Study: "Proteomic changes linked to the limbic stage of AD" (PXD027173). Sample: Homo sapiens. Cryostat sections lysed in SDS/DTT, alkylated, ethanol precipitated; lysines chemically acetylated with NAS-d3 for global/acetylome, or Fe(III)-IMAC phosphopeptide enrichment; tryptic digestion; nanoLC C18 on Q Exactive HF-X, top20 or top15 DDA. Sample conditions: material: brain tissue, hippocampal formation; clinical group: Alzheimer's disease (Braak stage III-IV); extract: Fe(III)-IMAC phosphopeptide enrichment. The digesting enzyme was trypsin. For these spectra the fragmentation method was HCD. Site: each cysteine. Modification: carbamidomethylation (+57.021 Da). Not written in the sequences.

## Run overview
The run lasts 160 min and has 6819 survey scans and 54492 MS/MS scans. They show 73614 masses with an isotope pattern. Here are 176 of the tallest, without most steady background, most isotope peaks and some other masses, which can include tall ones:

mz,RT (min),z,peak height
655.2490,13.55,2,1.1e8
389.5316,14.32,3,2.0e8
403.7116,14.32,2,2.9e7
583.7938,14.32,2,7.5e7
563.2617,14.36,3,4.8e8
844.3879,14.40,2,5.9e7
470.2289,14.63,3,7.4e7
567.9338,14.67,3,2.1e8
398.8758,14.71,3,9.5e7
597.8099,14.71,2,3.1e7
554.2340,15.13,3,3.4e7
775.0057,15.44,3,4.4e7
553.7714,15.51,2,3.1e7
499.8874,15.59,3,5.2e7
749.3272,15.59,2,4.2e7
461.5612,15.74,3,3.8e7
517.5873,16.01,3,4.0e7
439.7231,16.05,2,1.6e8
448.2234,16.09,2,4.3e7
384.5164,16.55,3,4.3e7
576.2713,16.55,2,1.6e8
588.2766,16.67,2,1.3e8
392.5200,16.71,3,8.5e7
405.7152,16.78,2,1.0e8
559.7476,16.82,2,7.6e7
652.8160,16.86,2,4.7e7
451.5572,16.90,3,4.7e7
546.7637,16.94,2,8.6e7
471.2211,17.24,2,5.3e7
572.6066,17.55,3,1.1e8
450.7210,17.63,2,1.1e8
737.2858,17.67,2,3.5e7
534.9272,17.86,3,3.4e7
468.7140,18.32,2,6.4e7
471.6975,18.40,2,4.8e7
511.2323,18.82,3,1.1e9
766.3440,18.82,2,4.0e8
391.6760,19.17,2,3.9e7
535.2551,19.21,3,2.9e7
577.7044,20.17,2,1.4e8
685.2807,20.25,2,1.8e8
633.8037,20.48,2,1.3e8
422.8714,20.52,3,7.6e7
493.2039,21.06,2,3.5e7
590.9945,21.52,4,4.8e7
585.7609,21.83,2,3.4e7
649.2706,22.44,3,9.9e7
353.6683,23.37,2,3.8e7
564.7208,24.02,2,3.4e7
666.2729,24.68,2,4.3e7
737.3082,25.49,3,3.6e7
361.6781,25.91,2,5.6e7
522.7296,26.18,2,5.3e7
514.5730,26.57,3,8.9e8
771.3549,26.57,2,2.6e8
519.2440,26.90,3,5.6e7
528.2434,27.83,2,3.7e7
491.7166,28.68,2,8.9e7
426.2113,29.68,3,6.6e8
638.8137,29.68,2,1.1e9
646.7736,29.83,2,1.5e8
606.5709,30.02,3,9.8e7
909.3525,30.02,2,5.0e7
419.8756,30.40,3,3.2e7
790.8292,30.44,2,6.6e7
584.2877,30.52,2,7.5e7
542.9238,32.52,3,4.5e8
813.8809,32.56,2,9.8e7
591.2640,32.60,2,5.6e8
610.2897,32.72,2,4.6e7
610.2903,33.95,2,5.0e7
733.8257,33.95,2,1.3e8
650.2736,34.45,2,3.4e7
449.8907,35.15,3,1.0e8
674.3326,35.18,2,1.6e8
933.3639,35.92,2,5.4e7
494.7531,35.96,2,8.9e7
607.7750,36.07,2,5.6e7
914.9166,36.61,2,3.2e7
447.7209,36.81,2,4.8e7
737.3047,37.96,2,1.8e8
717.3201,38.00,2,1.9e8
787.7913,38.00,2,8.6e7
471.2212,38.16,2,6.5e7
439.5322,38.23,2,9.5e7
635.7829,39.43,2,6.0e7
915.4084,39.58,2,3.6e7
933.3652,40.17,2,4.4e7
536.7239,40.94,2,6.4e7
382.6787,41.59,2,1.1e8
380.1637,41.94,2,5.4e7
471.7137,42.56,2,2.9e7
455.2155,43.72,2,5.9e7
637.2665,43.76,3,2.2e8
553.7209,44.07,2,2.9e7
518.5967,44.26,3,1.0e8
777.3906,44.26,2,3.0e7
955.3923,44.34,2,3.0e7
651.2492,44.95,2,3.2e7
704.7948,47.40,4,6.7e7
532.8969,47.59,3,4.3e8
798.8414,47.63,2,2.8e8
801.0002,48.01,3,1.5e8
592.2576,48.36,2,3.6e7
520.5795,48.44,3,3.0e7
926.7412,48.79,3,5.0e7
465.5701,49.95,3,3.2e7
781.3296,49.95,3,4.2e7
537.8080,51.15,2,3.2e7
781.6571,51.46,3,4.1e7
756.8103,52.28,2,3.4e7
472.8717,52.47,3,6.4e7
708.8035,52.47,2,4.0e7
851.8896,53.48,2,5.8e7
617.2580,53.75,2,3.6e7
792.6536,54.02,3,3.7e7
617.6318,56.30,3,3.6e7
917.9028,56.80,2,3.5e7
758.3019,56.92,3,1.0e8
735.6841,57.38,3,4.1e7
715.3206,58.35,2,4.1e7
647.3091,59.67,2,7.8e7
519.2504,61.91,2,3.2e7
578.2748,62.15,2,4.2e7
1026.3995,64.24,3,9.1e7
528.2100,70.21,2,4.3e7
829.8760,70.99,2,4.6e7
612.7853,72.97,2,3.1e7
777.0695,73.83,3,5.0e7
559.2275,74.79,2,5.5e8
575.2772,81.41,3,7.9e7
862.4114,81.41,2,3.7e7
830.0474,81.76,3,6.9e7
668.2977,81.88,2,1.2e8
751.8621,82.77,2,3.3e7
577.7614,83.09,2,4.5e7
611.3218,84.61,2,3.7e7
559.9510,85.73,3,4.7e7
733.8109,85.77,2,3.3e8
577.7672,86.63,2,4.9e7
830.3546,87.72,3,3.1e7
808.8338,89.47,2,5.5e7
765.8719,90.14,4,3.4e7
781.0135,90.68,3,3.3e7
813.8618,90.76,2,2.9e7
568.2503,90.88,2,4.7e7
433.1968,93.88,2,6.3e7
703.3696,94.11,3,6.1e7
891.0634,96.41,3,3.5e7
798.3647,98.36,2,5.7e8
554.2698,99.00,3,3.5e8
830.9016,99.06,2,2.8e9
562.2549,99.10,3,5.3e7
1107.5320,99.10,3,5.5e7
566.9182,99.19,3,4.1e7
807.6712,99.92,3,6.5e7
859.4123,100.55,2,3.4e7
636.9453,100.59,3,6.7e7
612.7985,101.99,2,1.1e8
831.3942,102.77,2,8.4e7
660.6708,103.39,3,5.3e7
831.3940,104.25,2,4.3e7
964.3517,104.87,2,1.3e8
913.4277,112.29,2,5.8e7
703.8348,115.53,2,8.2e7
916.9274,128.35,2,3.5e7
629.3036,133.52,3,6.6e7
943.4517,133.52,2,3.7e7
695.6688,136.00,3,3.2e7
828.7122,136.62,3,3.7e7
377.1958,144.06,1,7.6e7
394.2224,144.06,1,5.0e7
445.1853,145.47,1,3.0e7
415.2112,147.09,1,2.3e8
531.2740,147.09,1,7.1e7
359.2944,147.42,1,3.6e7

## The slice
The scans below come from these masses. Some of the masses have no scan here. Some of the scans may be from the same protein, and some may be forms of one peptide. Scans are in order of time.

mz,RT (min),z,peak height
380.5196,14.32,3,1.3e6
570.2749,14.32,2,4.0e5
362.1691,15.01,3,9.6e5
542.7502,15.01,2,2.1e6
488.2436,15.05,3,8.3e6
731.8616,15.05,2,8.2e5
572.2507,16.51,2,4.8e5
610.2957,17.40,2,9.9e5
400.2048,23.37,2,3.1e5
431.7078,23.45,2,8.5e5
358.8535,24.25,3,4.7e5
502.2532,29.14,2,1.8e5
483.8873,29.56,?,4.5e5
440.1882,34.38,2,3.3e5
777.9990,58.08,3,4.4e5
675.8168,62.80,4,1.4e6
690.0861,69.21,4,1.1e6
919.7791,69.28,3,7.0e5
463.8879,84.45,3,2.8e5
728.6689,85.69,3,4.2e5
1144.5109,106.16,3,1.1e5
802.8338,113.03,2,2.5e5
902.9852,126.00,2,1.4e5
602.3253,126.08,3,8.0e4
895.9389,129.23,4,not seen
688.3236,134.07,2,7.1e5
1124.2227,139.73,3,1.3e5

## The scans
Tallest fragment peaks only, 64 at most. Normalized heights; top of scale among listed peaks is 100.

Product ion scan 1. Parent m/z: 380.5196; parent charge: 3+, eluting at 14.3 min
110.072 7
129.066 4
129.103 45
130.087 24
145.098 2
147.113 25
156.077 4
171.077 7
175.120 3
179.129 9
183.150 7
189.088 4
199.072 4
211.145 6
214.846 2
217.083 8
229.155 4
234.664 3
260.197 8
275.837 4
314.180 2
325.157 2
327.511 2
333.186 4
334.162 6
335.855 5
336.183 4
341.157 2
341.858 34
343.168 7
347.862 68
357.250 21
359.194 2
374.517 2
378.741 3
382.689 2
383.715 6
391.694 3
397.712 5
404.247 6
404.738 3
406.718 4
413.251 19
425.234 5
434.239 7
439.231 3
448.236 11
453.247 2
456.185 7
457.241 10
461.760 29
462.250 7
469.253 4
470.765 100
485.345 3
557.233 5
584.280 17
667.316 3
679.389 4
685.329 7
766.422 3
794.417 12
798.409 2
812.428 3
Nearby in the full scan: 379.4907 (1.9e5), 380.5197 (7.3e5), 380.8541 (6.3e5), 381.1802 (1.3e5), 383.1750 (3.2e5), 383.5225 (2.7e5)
What each peak is: {"y1": 147.11, "y2": 260.20, "y3": 357.25, "y3++": 179.13, "y4": 485.35, "y6++": 378.74, "b2": 217.08, "y1-H2O": 129.10, "y1-NH3": 130.09, "y4-NH3++": 234.66, "y7-H3PO4++": 413.25, "y8-H3PO4++": 470.77, "b2-H2O": 199.07, "b5-H3PO4": 557.23, "b6-H3PO4": 685.33, "b6-H3PO4++": 343.17, "b7-H3PO4++": 391.69, "b8-H3PO4++": 448.24, "a2": 189.09, "precursor-H3PO4+++": 347.86, "precursor-H2O+++": 374.52, "int. PL-CO": 183.15, "int. PL": 211.15}
Candidate sequences:
1) TDS(ph)RDKPLK [0.99]
Source protein: Peptidyl-prolyl cis-trans isomerase B (PPIB, P23284)

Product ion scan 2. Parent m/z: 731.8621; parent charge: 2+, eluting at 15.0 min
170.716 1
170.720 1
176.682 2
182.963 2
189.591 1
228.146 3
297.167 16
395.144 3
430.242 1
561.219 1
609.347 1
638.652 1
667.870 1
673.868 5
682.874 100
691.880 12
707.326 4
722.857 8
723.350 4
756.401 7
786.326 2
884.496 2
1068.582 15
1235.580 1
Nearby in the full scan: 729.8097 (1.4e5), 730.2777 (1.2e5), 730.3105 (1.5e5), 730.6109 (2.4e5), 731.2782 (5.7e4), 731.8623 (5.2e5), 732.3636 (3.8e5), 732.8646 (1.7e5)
What each peak is: {"y4": 430.24, "y8": 756.40, "y9": 884.50, "y11": 1068.58, "y12": 1235.58, "b2": 228.15, "b3": 395.14, "b6": 707.33, "b3-H3PO4": 297.17, "b5-H2O": 561.22, "b6-H3PO4": 609.35, "precursor-H3PO4++": 682.87, "precursor-H2O++": 722.86, "precursor-NH3++": 723.35}
Candidate sequences:
1) RAS(ph)PSKPASAPASR [0.90]
Source protein: Microtubule-associated protein 4 (MAP4, P27816)

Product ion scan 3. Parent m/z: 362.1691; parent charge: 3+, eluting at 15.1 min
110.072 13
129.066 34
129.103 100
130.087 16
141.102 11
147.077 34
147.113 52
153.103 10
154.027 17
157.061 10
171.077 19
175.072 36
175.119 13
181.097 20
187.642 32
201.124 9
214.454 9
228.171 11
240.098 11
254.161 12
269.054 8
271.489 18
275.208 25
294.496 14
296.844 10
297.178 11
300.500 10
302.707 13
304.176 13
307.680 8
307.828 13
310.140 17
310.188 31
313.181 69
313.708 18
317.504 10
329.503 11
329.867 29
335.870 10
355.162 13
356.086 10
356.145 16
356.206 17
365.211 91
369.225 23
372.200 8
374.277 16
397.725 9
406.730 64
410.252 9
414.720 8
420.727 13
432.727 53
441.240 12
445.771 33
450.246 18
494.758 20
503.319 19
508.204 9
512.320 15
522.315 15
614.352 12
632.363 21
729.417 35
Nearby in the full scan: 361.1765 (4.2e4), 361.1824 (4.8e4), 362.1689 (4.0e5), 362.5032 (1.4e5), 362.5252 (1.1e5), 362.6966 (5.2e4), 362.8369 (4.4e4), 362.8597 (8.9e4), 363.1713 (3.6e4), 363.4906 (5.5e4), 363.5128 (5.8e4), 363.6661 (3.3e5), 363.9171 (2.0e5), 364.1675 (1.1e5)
What each peak is: {"y1": 147.11, "y2": 275.21, "y3": 374.28, "y3++": 187.64, "y4": 503.32, "y5": 632.36, "y6": 729.42, "y6++": 365.21, "b2": 175.07, "b3": 356.09, "y1-H2O": 129.10, "y1-NH3": 130.09, "y5-H2O": 614.35, "y5-H2O++": 307.68, "y6-H2O++": 356.21, "y7-H3PO4++": 406.73, "y8-H3PO4++": 450.25, "b2-H2O": 157.06, "b4-H3PO4": 355.16, "a2": 147.08, "int. PEE": 356.15}
Candidate sequences:
1) SST(ph)PEEVKK [0.95]
Source protein: Cofilin-1 (CFL1, P23528)

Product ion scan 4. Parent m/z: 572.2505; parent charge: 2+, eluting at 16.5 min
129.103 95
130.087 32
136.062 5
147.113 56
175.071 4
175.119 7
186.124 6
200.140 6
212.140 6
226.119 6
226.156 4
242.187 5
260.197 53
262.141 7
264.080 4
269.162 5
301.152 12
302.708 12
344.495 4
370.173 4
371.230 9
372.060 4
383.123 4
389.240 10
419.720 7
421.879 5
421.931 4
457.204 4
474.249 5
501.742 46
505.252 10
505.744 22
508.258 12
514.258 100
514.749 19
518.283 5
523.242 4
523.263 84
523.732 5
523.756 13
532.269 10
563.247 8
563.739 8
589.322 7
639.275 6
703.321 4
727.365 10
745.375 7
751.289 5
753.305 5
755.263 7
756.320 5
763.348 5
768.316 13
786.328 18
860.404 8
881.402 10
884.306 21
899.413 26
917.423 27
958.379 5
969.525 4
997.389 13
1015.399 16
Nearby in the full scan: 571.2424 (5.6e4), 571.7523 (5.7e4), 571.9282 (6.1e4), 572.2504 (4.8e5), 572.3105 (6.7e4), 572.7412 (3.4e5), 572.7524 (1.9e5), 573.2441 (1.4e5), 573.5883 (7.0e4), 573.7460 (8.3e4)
What each peak is: {"y1": 147.11, "y2": 260.20, "y3": 389.24, "y4": 518.28, "y5": 589.32, "y6": 756.32, "y8": 958.38, "y9": 1015.40, "b2": 186.12, "b3": 301.15, "b7": 755.26, "b8": 884.31, "b9": 997.39, "y1-H2O": 129.10, "y1-NH3": 130.09, "y2-H2O": 242.19, "y3-H2O": 371.23, "y7-H3PO4": 745.38, "y8-H3PO4": 860.40, "y9-H3PO4": 917.42, "b4-H2O": 370.17, "b5-H3PO4": 457.20, "b8-H3PO4": 786.33, "b9-H3PO4": 899.41, "precursor-H3PO4++": 523.26, "precursor-H2O++": 563.25, "precursor-NH3++": 563.74}
Candidate sequences:
1) KGDSS(ph)AEELK [0.70]
2) KGDS(ph)SAEELK [0.30]
The doubt is over which residue is modified.
Source protein: Large ribosomal subunit protein eL13 (RPL13, P26373)

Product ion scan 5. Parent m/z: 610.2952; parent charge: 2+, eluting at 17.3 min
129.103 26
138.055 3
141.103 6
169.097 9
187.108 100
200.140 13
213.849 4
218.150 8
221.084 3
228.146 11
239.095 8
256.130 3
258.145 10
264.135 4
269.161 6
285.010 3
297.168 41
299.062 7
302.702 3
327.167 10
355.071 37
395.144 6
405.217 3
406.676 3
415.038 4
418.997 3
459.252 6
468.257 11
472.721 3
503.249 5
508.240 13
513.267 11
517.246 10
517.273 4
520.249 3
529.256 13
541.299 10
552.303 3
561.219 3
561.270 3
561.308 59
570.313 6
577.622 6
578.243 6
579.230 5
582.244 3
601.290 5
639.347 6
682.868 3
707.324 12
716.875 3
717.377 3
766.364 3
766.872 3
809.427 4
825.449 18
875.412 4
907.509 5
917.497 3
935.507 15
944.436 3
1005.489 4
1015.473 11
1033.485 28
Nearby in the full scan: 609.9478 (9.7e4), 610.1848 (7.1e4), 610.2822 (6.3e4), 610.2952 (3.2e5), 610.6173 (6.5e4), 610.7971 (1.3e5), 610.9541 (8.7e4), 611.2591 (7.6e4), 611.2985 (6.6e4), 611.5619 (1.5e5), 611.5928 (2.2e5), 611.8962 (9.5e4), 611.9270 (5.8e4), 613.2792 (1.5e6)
Compared with scan 2, this peptide measures about 243.13 Da lighter. Shared peaks include scan 2's b2, b3 and b6. Moved by the same mass: scan 2's y4 to 187.11 (y2 here), y8 to 513.27 (y6 here), y11 to 825.45 (y9 here).
What each peak is: {"y2": 187.11, "y3": 258.15, "y6": 513.27, "y9": 825.45, "b2": 228.15, "b3": 395.14, "b5": 579.23, "b6": 707.32, "b8": 875.41, "b10": 1033.49, "b10++": 517.25, "y2-H2O": 169.10, "y4-H2O": 327.17, "b3-H3PO4": 297.17, "b5-H2O": 561.22, "b9-H2O": 944.44, "b9-H2O++": 472.72, "b10-H3PO4": 935.51, "b10-H2O": 1015.47, "b10-H3PO4++": 468.26, "b10-H2O++": 508.24, "a10": 1005.49, "precursor-H3PO4++": 561.31, "precursor-H2O++": 601.29, "int. PAS": 256.13}
Candidate sequences:
1) RAS(ph)PSKPASAPA [0.99]
Source protein: Microtubule-associated protein 4 (MAP4, P27816)

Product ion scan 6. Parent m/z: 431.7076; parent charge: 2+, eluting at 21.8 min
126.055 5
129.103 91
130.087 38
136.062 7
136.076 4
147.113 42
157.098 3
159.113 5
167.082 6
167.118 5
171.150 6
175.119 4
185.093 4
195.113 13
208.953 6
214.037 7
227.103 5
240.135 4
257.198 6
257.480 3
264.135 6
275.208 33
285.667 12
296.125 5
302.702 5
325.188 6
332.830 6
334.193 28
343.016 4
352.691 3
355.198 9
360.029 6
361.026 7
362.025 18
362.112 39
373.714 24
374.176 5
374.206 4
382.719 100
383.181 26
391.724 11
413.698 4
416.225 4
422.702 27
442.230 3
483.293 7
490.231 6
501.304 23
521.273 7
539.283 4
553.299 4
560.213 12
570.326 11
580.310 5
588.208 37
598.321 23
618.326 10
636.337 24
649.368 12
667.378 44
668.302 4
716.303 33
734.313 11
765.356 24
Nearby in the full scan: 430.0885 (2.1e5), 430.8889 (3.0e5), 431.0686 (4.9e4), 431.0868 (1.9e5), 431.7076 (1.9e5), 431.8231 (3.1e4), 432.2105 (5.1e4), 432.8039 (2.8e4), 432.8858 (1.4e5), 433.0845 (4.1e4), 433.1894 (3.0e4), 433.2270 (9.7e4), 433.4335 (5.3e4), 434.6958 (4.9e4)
What each peak is: {"y1": 147.11, "y2": 275.21, "y4": 501.30, "y5": 668.30, "y6": 765.36, "y6++": 383.18, "b2": 195.11, "b3": 362.11, "b5": 588.21, "b6": 716.30, "y1-H2O": 129.10, "y1-NH3": 130.09, "y2-H2O": 257.20, "y4-H2O": 483.29, "y5-H3PO4": 570.33, "y5-H3PO4++": 285.67, "y6-H3PO4": 667.38, "y6-H3PO4++": 334.19, "y6-H2O++": 374.18, "b3-H3PO4": 264.14, "b5-H3PO4": 490.23, "b6-H3PO4": 618.33, "a2": 167.12, "a5": 560.21, "precursor-H3PO4++": 382.72, "precursor-H2O++": 422.70, "int. PE": 227.10, "int. PEK": 355.20}
Candidate sequences:
1) PPS(ph)PEKK [0.99]
Source protein: Microtubule-associated protein 4 (MAP4, P27816)

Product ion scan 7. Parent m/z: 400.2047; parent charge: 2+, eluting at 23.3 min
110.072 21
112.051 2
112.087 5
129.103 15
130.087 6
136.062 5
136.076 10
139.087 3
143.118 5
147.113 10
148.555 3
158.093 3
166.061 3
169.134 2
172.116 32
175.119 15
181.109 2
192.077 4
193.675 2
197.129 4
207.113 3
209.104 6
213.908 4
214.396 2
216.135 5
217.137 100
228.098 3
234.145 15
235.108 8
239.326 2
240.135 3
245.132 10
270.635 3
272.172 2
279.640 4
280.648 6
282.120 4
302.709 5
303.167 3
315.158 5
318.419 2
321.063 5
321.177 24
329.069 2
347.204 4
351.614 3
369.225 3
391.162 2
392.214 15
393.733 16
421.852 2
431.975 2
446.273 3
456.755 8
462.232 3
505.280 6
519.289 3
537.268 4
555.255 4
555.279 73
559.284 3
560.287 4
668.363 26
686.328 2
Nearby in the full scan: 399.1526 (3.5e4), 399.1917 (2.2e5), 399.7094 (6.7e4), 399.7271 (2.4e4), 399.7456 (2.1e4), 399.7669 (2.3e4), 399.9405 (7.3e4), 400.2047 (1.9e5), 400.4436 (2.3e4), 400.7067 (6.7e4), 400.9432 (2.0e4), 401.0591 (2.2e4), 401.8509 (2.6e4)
What each peak is: {"y1": 147.11, "y2": 234.15, "y3": 321.18, "y4": 392.21, "y5": 555.28, "y6": 668.36, "b2": 245.13, "y1-H2O": 129.10, "y1-NH3": 130.09, "y2-H2O": 216.14, "y3-H2O": 303.17, "y5-H2O": 537.27, "a2": 217.14, "int. YA-CO": 207.11, "int. YA": 235.11, "immonium Y": 136.08}
Candidate sequences:
1) MIYASSK [0.99]
Source protein: Cofilin-1 (CFL1, P23528) (or a close relative)

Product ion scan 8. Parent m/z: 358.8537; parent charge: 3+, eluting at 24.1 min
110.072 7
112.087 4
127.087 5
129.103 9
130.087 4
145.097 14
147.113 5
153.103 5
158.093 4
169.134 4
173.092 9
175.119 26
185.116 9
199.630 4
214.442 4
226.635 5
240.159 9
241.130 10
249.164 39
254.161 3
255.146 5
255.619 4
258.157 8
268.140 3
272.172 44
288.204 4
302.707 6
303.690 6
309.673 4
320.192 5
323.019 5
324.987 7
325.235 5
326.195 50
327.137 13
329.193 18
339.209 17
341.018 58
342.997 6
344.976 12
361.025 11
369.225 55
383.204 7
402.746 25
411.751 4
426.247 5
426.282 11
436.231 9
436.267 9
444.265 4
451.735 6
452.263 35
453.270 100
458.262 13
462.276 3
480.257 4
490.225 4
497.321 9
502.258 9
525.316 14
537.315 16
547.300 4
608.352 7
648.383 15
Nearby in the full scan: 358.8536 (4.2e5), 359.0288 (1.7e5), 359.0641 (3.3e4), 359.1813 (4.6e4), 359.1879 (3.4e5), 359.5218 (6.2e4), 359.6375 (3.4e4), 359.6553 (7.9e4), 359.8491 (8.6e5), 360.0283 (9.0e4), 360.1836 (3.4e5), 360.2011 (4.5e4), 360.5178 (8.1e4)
What each peak is: {"y1": 175.12, "y2": 272.17, "y3": 369.23, "y3++": 185.12, "y7++": 451.74, "y8++": 502.26, "b2": 173.09, "b3": 329.19, "b4": 426.25, "b5": 525.32, "y1-NH3": 158.09, "y2-H2O": 254.16, "y2-NH3": 255.15, "y4-H3PO4": 452.26, "y4-H3PO4++": 226.64, "y6-H3PO4": 648.38, "y7-H3PO4++": 402.75, "y8-H3PO4++": 453.27, "b6-H3PO4": 608.35, "a2": 145.10, "a5": 497.32, "precursor-H3PO4+++": 326.20, "int. TR": 258.16, "immonium R-NH3": 112.09}
Candidate sequences:
1) ATRPVT(ph)PPR [0.99]
Source protein: Serine/threonine-protein phosphatase PP1-gamma catalytic subunit (PPP1CC, P36873)

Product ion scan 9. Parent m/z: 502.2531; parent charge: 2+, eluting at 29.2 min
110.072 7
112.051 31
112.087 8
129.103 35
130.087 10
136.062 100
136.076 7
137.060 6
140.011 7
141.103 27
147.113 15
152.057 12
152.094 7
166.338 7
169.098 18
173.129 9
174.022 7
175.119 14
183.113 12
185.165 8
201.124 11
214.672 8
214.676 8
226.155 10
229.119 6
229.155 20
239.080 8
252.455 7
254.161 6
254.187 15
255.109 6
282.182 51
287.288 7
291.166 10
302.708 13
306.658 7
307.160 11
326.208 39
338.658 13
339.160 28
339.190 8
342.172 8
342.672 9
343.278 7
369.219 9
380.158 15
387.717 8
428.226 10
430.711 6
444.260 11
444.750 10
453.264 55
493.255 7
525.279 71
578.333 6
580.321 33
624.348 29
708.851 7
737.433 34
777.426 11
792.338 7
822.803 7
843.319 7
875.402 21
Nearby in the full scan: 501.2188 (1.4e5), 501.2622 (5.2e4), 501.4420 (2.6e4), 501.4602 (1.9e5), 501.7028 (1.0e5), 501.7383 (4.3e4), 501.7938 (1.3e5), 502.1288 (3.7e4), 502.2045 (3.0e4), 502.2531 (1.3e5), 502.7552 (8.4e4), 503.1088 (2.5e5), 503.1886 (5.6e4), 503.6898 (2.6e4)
What each peak is: {"y1": 147.11, "y3": 291.17, "y4": 428.23, "y5": 525.28, "y6": 624.35, "y7": 737.43, "y7++": 369.22, "b3": 380.16, "y1-H2O": 129.10, "y1-NH3": 130.09, "b2-H3PO4": 169.10, "b3-H3PO4": 282.18, "a1": 140.01, "a2": 239.08, "precursor-H3PO4++": 453.26, "immonium H": 110.07}
Candidate sequences:
1) S(ph)VLVPHGSK [0.99]
Source protein: 1,4-alpha-glucan-branching enzyme (GBE1, Q04446)

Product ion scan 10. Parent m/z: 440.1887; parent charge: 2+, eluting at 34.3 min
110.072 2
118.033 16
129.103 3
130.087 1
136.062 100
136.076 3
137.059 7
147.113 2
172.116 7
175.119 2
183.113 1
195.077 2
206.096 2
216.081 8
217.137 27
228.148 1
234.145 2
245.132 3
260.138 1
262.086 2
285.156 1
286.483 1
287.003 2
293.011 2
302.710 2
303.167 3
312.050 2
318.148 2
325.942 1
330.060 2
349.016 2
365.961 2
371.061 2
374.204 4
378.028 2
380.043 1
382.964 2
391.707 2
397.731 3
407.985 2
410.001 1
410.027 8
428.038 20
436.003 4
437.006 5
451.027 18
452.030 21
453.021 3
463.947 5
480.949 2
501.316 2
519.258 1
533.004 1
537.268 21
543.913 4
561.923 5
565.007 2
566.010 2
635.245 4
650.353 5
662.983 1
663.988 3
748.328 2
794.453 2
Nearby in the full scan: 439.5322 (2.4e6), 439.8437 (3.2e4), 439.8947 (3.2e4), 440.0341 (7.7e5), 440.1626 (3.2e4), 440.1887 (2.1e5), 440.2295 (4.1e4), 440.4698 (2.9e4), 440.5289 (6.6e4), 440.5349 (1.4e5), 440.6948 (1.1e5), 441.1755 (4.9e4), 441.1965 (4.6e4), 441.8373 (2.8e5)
Relative to scan 7, the neutral mass is about 79.97 Da heavier. The peaks in common include that scan's b2, y1 and y2. Moved by the same mass: scan 7's y5 to 635.25, y6 to 748.33.
What each peak is: {"y1": 147.11, "y2": 234.15, "y5": 635.25, "y6": 748.33, "b2": 245.13, "y1-H2O": 129.10, "y1-NH3": 130.09, "y3-H3PO4": 303.17, "y4-H3PO4": 374.20, "y5-H3PO4": 537.27, "y6-H3PO4": 650.35, "a2": 217.14, "immonium Y": 136.08}
Candidate sequences:
1) MIYAS(ph)SK [0.90]
2) MIYASS(ph)K [0.05]
The doubt is over which residue is modified.
Source protein: Cofilin-1 (CFL1, P23528) (or a close relative)

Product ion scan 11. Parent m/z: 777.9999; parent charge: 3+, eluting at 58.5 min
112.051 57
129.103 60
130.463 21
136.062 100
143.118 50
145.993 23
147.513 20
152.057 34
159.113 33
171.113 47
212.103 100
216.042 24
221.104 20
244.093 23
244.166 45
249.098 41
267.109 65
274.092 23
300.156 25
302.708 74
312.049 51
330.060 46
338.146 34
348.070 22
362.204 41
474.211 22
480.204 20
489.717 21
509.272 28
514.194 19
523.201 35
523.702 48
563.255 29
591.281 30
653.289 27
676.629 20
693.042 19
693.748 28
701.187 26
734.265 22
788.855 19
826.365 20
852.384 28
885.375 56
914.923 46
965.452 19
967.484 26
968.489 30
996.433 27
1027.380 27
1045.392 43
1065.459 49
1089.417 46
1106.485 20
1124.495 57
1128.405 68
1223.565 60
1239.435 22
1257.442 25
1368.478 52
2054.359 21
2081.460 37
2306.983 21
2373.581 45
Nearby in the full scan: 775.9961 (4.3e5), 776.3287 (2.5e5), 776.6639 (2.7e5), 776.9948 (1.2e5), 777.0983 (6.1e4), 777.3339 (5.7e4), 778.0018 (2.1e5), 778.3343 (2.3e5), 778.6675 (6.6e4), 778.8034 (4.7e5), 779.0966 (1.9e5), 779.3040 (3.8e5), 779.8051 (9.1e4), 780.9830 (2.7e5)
What each peak is: no assignments
Candidate sequences: no peptide assigned

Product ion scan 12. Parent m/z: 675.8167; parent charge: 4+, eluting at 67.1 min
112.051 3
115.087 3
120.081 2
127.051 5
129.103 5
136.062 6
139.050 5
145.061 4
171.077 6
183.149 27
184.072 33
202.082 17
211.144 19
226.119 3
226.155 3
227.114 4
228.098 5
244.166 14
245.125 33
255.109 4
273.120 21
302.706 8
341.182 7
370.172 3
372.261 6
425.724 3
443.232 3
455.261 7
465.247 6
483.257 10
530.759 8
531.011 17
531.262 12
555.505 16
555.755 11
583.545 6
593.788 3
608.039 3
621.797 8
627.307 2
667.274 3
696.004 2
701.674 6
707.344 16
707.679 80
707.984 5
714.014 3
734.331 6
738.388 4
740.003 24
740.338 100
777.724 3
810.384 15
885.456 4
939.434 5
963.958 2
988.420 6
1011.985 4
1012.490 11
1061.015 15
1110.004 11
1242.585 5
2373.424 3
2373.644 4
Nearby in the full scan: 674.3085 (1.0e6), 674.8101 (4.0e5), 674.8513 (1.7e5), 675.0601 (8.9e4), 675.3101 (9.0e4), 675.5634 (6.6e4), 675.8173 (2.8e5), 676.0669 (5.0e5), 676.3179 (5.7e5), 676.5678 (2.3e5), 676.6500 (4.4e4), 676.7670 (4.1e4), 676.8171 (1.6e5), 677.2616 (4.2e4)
What each peak is: {"y2": 244.17, "y3": 372.26, "y7": 738.39, "y8": 885.46, "y8++": 443.23, "y13": 1242.59, "y13++": 621.80, "y22+++": 740.00, "b2": 145.06, "b3": 202.08, "b4": 273.12, "b5": 370.17, "b6": 483.26, "b11": 988.42, "y1-H2O": 129.10, "y2-H2O": 226.16, "y21-H3PO4++": 1011.99, "b2-H2O": 127.05, "b3-H2O": 184.07, "b4-H2O": 255.11, "b6-H2O": 465.25, "a4": 245.13, "a6": 455.26, "int. GAP": 226.12, "int. DKP": 341.18, "immonium F": 120.08}
Candidate sequences:
1) GSGAPLPPS(ph)GSKDQVGGGGEFGGHDKPK [0.50]
2) GSGAPLPPSGS(ph)KDQVGGGGEFGGHDKPK [0.40]
The doubt is over which residue is modified.
Source protein: Vesicular inhibitory amino acid transporter (SLC32A1, Q9H598)

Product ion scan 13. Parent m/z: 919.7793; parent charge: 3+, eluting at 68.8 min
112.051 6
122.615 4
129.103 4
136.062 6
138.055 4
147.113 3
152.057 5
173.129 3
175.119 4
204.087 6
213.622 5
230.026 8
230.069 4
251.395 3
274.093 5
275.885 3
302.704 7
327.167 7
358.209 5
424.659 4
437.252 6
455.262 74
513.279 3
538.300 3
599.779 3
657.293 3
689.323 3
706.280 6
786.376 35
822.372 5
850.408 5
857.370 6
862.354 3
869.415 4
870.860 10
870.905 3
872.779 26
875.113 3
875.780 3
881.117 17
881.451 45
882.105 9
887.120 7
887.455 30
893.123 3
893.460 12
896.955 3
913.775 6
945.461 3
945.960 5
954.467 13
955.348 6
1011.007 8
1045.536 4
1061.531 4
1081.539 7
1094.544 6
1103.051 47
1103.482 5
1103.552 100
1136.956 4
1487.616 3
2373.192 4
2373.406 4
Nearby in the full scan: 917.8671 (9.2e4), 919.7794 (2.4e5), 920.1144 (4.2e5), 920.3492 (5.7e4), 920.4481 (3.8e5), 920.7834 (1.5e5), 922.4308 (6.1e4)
What each peak is: {"y1": 147.11, "y3": 358.21, "y4": 455.26, "y7": 850.41, "y18++": 945.46, "b5": 513.28, "b10": 1081.54, "b18++": 896.96, "b19++": 954.47, "b20++": 1011.01, "b21++": 1061.53, "y1-H2O": 129.10, "y4-H2O": 437.25, "y5-H3PO4": 538.30, "b19-NH3++": 945.96, "b22-H3PO4++": 1103.05, "precursor-H3PO4+++": 887.12, "precursor-H2O+++": 913.78, "b22-H3PO4++ 13C": 1103.55}
Candidate sequences:
1) DGIARPEEGRPVVSGTGNDITT(ph)PPNK [0.90]
Source protein: a variant or close relative of Microtubule-associated protein 4 (MAP4, P27816)

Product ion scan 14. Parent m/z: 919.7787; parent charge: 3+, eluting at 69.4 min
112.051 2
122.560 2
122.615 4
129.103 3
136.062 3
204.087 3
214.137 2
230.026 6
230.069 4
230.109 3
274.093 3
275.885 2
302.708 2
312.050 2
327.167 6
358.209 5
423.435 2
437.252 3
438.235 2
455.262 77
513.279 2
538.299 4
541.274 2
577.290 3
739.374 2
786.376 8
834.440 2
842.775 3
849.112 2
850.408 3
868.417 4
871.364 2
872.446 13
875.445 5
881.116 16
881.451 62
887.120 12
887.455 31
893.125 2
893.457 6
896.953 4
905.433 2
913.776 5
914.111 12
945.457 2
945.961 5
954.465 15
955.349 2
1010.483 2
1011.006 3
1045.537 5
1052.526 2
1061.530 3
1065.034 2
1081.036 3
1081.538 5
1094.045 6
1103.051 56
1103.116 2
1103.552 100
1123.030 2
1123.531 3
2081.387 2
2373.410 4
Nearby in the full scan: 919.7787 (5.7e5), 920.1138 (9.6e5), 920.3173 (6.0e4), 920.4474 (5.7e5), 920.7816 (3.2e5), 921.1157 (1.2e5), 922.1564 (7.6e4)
The same precursor as scan 13. The peaks in common include scan 13's b18++, b19++, b20++, b21++, y3, y4, y7 and y18++.
What each peak is: {"y3": 358.21, "y4": 455.26, "y7": 850.41, "y18++": 945.46, "y21++": 1123.03, "b5": 513.28, "b7": 739.37, "b8": 868.42, "b10": 1081.54, "b10++": 541.27, "b18++": 896.95, "b19++": 954.47, "b20++": 1011.01, "b21++": 1061.53, "y1-H2O": 129.10, "y4-H2O": 437.25, "y4-NH3": 438.24, "y5-H3PO4": 538.30, "b21-H2O++": 1052.53, "b22-H3PO4++": 1103.05, "precursor-H3PO4+++": 887.12, "precursor-H2O+++": 913.78, "precursor-NH3+++": 914.11, "precursor-H3PO4+++ 13C": 887.46, "b22-H3PO4++ 13C": 1103.55, "y21++ 13C": 1123.53}
Candidate sequences:
1) DGIARPEEGRPVVSGTGNDITT(ph)PPNK [0.85]
Source protein: a variant or close relative of Microtubule-associated protein 4 (MAP4, P27816)

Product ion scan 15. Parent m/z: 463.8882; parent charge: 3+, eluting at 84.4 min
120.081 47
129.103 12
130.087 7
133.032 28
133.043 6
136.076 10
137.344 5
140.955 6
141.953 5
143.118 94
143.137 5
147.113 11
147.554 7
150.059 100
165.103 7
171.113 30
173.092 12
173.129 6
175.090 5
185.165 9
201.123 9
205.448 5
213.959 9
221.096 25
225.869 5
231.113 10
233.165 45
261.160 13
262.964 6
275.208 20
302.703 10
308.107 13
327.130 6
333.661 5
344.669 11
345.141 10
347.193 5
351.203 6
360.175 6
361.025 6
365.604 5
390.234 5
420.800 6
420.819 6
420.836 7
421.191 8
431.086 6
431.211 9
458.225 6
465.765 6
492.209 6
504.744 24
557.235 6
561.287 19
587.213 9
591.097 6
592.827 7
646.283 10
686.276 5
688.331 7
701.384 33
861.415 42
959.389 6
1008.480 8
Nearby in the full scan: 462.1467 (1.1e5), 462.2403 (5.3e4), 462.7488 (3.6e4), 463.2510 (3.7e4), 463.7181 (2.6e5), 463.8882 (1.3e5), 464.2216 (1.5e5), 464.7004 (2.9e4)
What each peak is: {"y1": 147.11, "y2": 275.21, "y3": 390.23, "y5": 686.28, "y7": 959.39, "b2": 171.11, "y1-H2O": 129.10, "y1-NH3": 130.09, "y6-H3PO4": 701.38, "y7-H3PO4": 861.42, "y7-H3PO4++": 431.21, "y8-H3PO4": 1008.48, "y8-H3PO4++": 504.74, "y9-H3PO4++": 561.29, "a2": 143.12, "int. LF-CO": 233.17, "int. LF": 261.16, "int. FC": 308.11, "int. LFC": 421.19, "immonium F": 120.08, "immonium C(cam)": 133.04}
Candidate sequences:
1) AVLFCLS(ph)EDKK [0.99]
Source protein: Cofilin-1 (CFL1, P23528)

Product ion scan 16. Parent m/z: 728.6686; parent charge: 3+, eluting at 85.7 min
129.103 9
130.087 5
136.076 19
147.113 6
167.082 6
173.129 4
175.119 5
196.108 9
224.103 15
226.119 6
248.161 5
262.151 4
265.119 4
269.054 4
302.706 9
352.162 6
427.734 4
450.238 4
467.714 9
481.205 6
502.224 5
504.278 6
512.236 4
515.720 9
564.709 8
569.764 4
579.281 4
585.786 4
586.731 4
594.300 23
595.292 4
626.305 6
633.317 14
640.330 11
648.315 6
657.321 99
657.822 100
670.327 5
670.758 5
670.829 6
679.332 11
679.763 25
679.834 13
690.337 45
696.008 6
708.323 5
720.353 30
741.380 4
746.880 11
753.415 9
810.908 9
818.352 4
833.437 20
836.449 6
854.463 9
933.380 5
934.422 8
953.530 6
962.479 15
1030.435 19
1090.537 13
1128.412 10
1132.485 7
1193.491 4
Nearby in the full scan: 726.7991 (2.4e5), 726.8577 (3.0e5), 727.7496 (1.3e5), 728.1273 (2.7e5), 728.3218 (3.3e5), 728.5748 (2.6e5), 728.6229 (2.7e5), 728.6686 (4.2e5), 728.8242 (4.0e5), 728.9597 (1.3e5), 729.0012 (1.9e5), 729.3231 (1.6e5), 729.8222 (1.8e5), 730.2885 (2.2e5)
What each peak is: {"y1": 147.11, "y2": 248.16, "y4": 450.24, "y5": 579.28, "y6": 708.32, "y8": 934.42, "y8++": 467.71, "b6": 640.33, "b7": 753.42, "b8": 854.46, "b8++": 427.73, "b9": 953.53, "y1-H2O": 129.10, "y1-NH3": 130.09, "y9-H3PO4++": 502.22, "y10-H3PO4": 1132.49, "b8-H2O": 836.45}
Candidate sequences:
1) KPDAEVLTVES(ph)PEEEAMTK at M+1 [0.90]
Source protein: Protein AHNAK2 (AHNAK2, Q8IVF2)

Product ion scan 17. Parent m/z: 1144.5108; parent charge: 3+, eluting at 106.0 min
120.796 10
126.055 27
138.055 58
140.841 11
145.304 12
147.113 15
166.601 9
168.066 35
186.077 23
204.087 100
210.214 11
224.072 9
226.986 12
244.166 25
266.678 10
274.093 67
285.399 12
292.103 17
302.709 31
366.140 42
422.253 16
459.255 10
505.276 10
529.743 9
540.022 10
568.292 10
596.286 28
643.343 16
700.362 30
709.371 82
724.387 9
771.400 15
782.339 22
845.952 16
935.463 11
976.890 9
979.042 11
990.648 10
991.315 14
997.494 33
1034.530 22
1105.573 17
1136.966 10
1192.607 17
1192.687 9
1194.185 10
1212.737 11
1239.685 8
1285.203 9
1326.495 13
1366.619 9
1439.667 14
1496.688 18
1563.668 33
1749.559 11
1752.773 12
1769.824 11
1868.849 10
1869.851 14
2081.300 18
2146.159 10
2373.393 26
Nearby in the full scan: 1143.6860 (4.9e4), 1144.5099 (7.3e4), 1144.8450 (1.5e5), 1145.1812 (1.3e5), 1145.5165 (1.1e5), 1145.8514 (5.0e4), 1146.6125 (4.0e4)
What each peak is: {"y1": 147.11, "y2": 244.17, "y4": 459.26, "y6": 643.34, "y7": 700.36, "y8": 771.40, "y10": 997.49, "y15": 1563.67, "y15++": 782.34, "b5": 596.29, "b6": 709.37, "b8": 935.46, "b9": 1034.53, "b10": 1105.57, "b11": 1192.61, "b13": 1439.67, "b14": 1496.69, "b18": 1868.85, "a5": 568.29, "b18 13C": 1869.85}
Candidate sequences:
1) HLDMVLPEVASSCGPSTSPSNTS(ph)PEAGPSSQPK [0.80]
2) HLDMVLPEVASSCGPSTSPSNT(ph)SPEAGPSSQPK [0.15]
The doubt is over which residue is modified.
Source protein: Inositol hexakisphosphate kinase 1 (IP6K1, Q92551)

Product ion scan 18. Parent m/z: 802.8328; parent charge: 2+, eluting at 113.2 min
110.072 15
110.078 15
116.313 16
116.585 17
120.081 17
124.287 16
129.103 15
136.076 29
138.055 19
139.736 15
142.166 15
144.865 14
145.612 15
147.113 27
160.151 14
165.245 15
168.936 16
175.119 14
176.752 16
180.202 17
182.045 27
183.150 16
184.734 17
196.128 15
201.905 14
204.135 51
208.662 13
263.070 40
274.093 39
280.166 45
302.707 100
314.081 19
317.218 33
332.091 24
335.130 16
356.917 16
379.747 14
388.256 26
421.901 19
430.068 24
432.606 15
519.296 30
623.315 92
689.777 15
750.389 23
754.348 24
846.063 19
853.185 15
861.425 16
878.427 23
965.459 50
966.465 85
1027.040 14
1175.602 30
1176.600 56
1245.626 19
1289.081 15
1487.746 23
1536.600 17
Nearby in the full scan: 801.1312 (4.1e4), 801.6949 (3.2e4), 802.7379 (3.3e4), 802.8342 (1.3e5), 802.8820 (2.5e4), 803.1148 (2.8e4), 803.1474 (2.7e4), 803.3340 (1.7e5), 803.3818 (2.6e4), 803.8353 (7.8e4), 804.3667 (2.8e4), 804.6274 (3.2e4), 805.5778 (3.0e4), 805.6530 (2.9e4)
What each peak is: {"y1": 147.11, "y2": 204.14, "y3": 317.22, "y4": 388.26, "y5": 519.30, "y8": 878.43, "y9": 965.46, "y11": 1175.60, "b2": 263.07, "b3": 430.07, "y1-H2O": 129.10, "b3-H3PO4": 332.09}
Candidate sequences:
1) DM(ox)S(ph)PLSETEMALGK [0.99]
Source protein: Microtubule-associated protein 4 (MAP4, P27816)

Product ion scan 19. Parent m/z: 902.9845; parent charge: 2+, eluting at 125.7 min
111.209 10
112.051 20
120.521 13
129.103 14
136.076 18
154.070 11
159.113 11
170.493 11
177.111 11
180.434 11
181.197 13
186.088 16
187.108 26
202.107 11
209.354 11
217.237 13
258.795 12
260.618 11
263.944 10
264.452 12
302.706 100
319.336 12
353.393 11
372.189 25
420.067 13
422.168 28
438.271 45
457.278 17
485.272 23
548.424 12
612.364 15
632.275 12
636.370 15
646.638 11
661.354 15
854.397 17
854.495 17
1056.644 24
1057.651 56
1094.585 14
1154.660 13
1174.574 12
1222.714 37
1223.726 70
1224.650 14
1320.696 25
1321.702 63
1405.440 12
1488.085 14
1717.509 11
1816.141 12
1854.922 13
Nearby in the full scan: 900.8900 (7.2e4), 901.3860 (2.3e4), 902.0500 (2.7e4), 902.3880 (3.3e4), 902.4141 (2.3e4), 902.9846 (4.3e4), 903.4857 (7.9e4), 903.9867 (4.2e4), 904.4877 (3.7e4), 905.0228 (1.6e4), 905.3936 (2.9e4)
What each peak is: {"y4": 438.27, "y6": 636.37, "y10": 1056.64, "y12": 1320.70, "b2": 187.11, "b4": 372.19, "b5": 485.27, "y1-H2O": 129.10, "y12-H3PO4": 1222.71, "a2": 159.11, "a5": 457.28}
Candidate sequences:
1) SVGQLPS(ph)PPLLPTPPPK [0.90]
Source protein: Phosphatase and actin regulator 3 (PHACTR3, Q96KR7)

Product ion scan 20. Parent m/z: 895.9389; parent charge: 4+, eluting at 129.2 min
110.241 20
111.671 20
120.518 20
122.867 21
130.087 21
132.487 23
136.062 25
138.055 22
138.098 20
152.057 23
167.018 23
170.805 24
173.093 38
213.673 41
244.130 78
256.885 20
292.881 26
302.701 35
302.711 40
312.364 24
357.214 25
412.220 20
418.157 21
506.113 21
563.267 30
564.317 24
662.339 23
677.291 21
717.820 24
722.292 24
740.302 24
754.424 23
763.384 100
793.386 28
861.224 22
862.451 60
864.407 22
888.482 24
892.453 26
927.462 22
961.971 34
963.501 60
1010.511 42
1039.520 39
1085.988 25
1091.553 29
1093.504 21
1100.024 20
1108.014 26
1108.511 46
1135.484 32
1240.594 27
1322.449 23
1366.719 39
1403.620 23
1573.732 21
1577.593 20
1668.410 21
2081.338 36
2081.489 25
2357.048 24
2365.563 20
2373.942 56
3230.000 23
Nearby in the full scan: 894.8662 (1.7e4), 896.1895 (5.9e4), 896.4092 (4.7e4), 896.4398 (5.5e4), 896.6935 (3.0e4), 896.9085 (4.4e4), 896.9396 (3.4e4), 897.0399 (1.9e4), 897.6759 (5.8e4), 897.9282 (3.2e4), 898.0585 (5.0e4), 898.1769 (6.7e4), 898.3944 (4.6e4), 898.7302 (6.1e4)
What each peak is: no assignments
Candidate sequences: no confident match

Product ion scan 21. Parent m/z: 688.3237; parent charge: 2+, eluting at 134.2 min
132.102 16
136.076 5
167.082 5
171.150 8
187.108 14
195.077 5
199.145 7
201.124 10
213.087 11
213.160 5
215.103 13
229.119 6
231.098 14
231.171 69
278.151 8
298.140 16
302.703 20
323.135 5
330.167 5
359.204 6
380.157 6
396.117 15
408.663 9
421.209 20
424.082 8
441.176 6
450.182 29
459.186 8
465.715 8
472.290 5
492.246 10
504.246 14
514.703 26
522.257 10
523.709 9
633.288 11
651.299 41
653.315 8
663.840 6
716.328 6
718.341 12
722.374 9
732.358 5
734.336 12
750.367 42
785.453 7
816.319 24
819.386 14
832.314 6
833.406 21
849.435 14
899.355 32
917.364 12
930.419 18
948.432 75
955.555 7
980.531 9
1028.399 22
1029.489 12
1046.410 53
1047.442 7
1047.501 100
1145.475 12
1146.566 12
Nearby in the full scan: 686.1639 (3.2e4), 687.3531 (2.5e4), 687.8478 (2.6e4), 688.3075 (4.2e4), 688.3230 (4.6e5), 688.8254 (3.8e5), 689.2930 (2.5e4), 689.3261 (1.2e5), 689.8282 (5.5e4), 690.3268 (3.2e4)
What each peak is: {"y1": 132.10, "y2": 231.17, "y9": 980.53, "b2": 215.10, "b3": 396.12, "b7": 816.32, "b8": 917.36, "b9": 1046.41, "b10": 1145.48, "y2-H2O": 213.16, "b3-H3PO4": 298.14, "b5-H3PO4": 492.25, "b7-H3PO4": 718.34, "b8-H3PO4": 819.39, "b8-H2O": 899.36, "b9-H3PO4": 948.43, "b9-H2O": 1028.40, "b10-H3PO4": 1047.50, "b11-H3PO4": 1146.57, "a2": 187.11, "int. VV-CO": 171.15, "int. VV": 199.15, "int. EV-CO": 201.12, "int. ET-H2O": 213.09, "int. EV": 229.12, "int. ET": 231.10, "int. TEV": 330.17, "int. PPPE": 421.21, "int. PPPET": 522.26, "int. PPPETE": 651.30, "int. PPETEV": 653.32}
Candidate sequences:
1) DVT(ph)PPPETEVVL [0.99]
Source protein: Microtubule-associated protein 4 (MAP4, P27816)

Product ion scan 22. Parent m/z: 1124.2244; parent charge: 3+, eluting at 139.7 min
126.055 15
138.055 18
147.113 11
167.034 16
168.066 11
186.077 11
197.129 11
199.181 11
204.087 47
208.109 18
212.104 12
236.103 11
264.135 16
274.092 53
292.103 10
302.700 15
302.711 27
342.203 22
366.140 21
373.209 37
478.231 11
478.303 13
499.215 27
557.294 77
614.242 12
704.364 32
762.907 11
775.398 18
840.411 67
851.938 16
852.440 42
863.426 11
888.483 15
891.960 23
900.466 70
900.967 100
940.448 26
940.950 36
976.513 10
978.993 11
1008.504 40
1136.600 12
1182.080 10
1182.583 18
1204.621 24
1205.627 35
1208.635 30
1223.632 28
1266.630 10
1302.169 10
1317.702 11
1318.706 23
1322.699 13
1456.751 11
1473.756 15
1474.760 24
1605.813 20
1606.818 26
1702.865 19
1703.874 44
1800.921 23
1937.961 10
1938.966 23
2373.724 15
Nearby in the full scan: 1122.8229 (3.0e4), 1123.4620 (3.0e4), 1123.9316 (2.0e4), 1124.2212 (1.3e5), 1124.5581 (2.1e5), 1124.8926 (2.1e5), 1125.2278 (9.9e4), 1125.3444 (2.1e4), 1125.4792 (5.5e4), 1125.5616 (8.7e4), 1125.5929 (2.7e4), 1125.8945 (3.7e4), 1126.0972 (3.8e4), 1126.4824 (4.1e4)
What each peak is: {"y1": 147.11, "y3": 373.21, "y5": 557.29, "y6": 704.36, "y7": 775.40, "y8": 888.48, "y10": 1136.60, "y11": 1223.63, "y12": 1322.70, "y15": 1605.81, "y16": 1702.87, "y16++": 851.94, "y17++": 900.47, "y22++": 1182.08, "b3": 342.20, "b8": 840.41, "b10": 1008.50, "b12": 1204.62, "b13": 1317.70, "y11-H2O": 1205.63, "y17-NH3++": 891.96, "b15-H3PO4": 1473.76, "a2": 199.18, "int. PV": 197.13, "int. PN": 212.10, "int. PPPAD": 478.23, "int. PAPVL": 478.30, "int. PNTGE": 499.22, "y17++ 13C": 900.97, "y22++ 13C": 1182.58, "b15-H3PO4 13C": 1474.76, "y15 13C": 1606.82}
Candidate sequences:
1) ILDPNTGEPAPVLSS(ph)PPPADVSTFLAFPSPEK [0.75]
2) ILDPNTGEPAPVLS(ph)SPPPADVSTFLAFPSPEK [0.20]
The doubt is over which residue is modified.
Source protein: Ran GTPase-activating protein 1 (RANGAP1, P46060)

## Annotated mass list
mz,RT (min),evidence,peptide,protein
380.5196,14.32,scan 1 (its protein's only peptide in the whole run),TDS(ph)RDKPLK,PPIB (rests on one peptide)
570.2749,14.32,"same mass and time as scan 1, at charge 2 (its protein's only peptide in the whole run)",TDS(ph)RDKPLK,PPIB (rests on one peptide)
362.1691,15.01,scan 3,SST(ph)PEEVKK,CFL1
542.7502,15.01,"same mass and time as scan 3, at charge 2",SST(ph)PEEVKK,CFL1
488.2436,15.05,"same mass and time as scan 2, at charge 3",RAS(ph)PSKPASAPASR,MAP4
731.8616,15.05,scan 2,RAS(ph)PSKPASAPASR,MAP4
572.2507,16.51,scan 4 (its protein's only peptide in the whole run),KGDSS(ph)AEELK (site uncertain),RPL13 (rests on one peptide)
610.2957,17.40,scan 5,RAS(ph)PSKPASAPA,MAP4
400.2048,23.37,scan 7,MIYASSK,CFL1 (or a close relative)
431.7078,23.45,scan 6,PPS(ph)PEKK,MAP4
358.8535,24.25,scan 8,ATRPVT(ph)PPR,PPP1CC
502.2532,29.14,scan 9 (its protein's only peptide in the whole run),S(ph)VLVPHGSK,GBE1 (rests on one peptide)
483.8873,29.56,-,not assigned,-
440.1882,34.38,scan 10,MIYAS(ph)SK (site uncertain),CFL1 (or a close relative)
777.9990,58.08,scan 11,not assigned,-
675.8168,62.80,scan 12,GSGAPLPPS(ph)GSKDQVGGGGEFGGHDKPK (site uncertain),SLC32A1
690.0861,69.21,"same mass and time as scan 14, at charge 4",DGIARPEEGRPVVSGTGNDITT(ph)PPNK,a variant or close relative of MAP4
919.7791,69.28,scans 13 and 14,DGIARPEEGRPVVSGTGNDITT(ph)PPNK,a variant or close relative of MAP4
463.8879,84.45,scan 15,AVLFCLS(ph)EDKK,CFL1
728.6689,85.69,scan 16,KPDAEVLTVES(ph)PEEEAMTK at M+1,AHNAK2
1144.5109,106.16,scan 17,HLDMVLPEVASSCGPSTSPSNTS(ph)PEAGPSSQPK (site uncertain),IP6K1
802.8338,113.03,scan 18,DM(ox)S(ph)PLSETEMALGK,MAP4
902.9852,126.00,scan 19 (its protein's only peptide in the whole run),SVGQLPS(ph)PPLLPTPPPK,PHACTR3 (rests on one peptide)
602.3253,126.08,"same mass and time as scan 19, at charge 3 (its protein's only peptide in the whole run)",SVGQLPS(ph)PPLLPTPPPK,PHACTR3 (rests on one peptide)
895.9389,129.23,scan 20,not assigned,-
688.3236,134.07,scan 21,DVT(ph)PPPETEVVL,MAP4
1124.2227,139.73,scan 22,ILDPNTGEPAPVLSS(ph)PPPADVSTFLAFPSPEK (site uncertain),RANGAP1

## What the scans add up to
- Scans 2, 5, 6, 13, 14, 18 and 21: 6 peptides of Microtubule-associated protein 4 (MAP4, P27816) or of its close relatives.
- Scans 3, 7, 10 and 15: 3 peptides of Cofilin-1 (CFL1, P23528). These scans cover residues 23-31, 35-45 and 115-121 of its 166 residues. 1 of the peptides could also come from a close relative.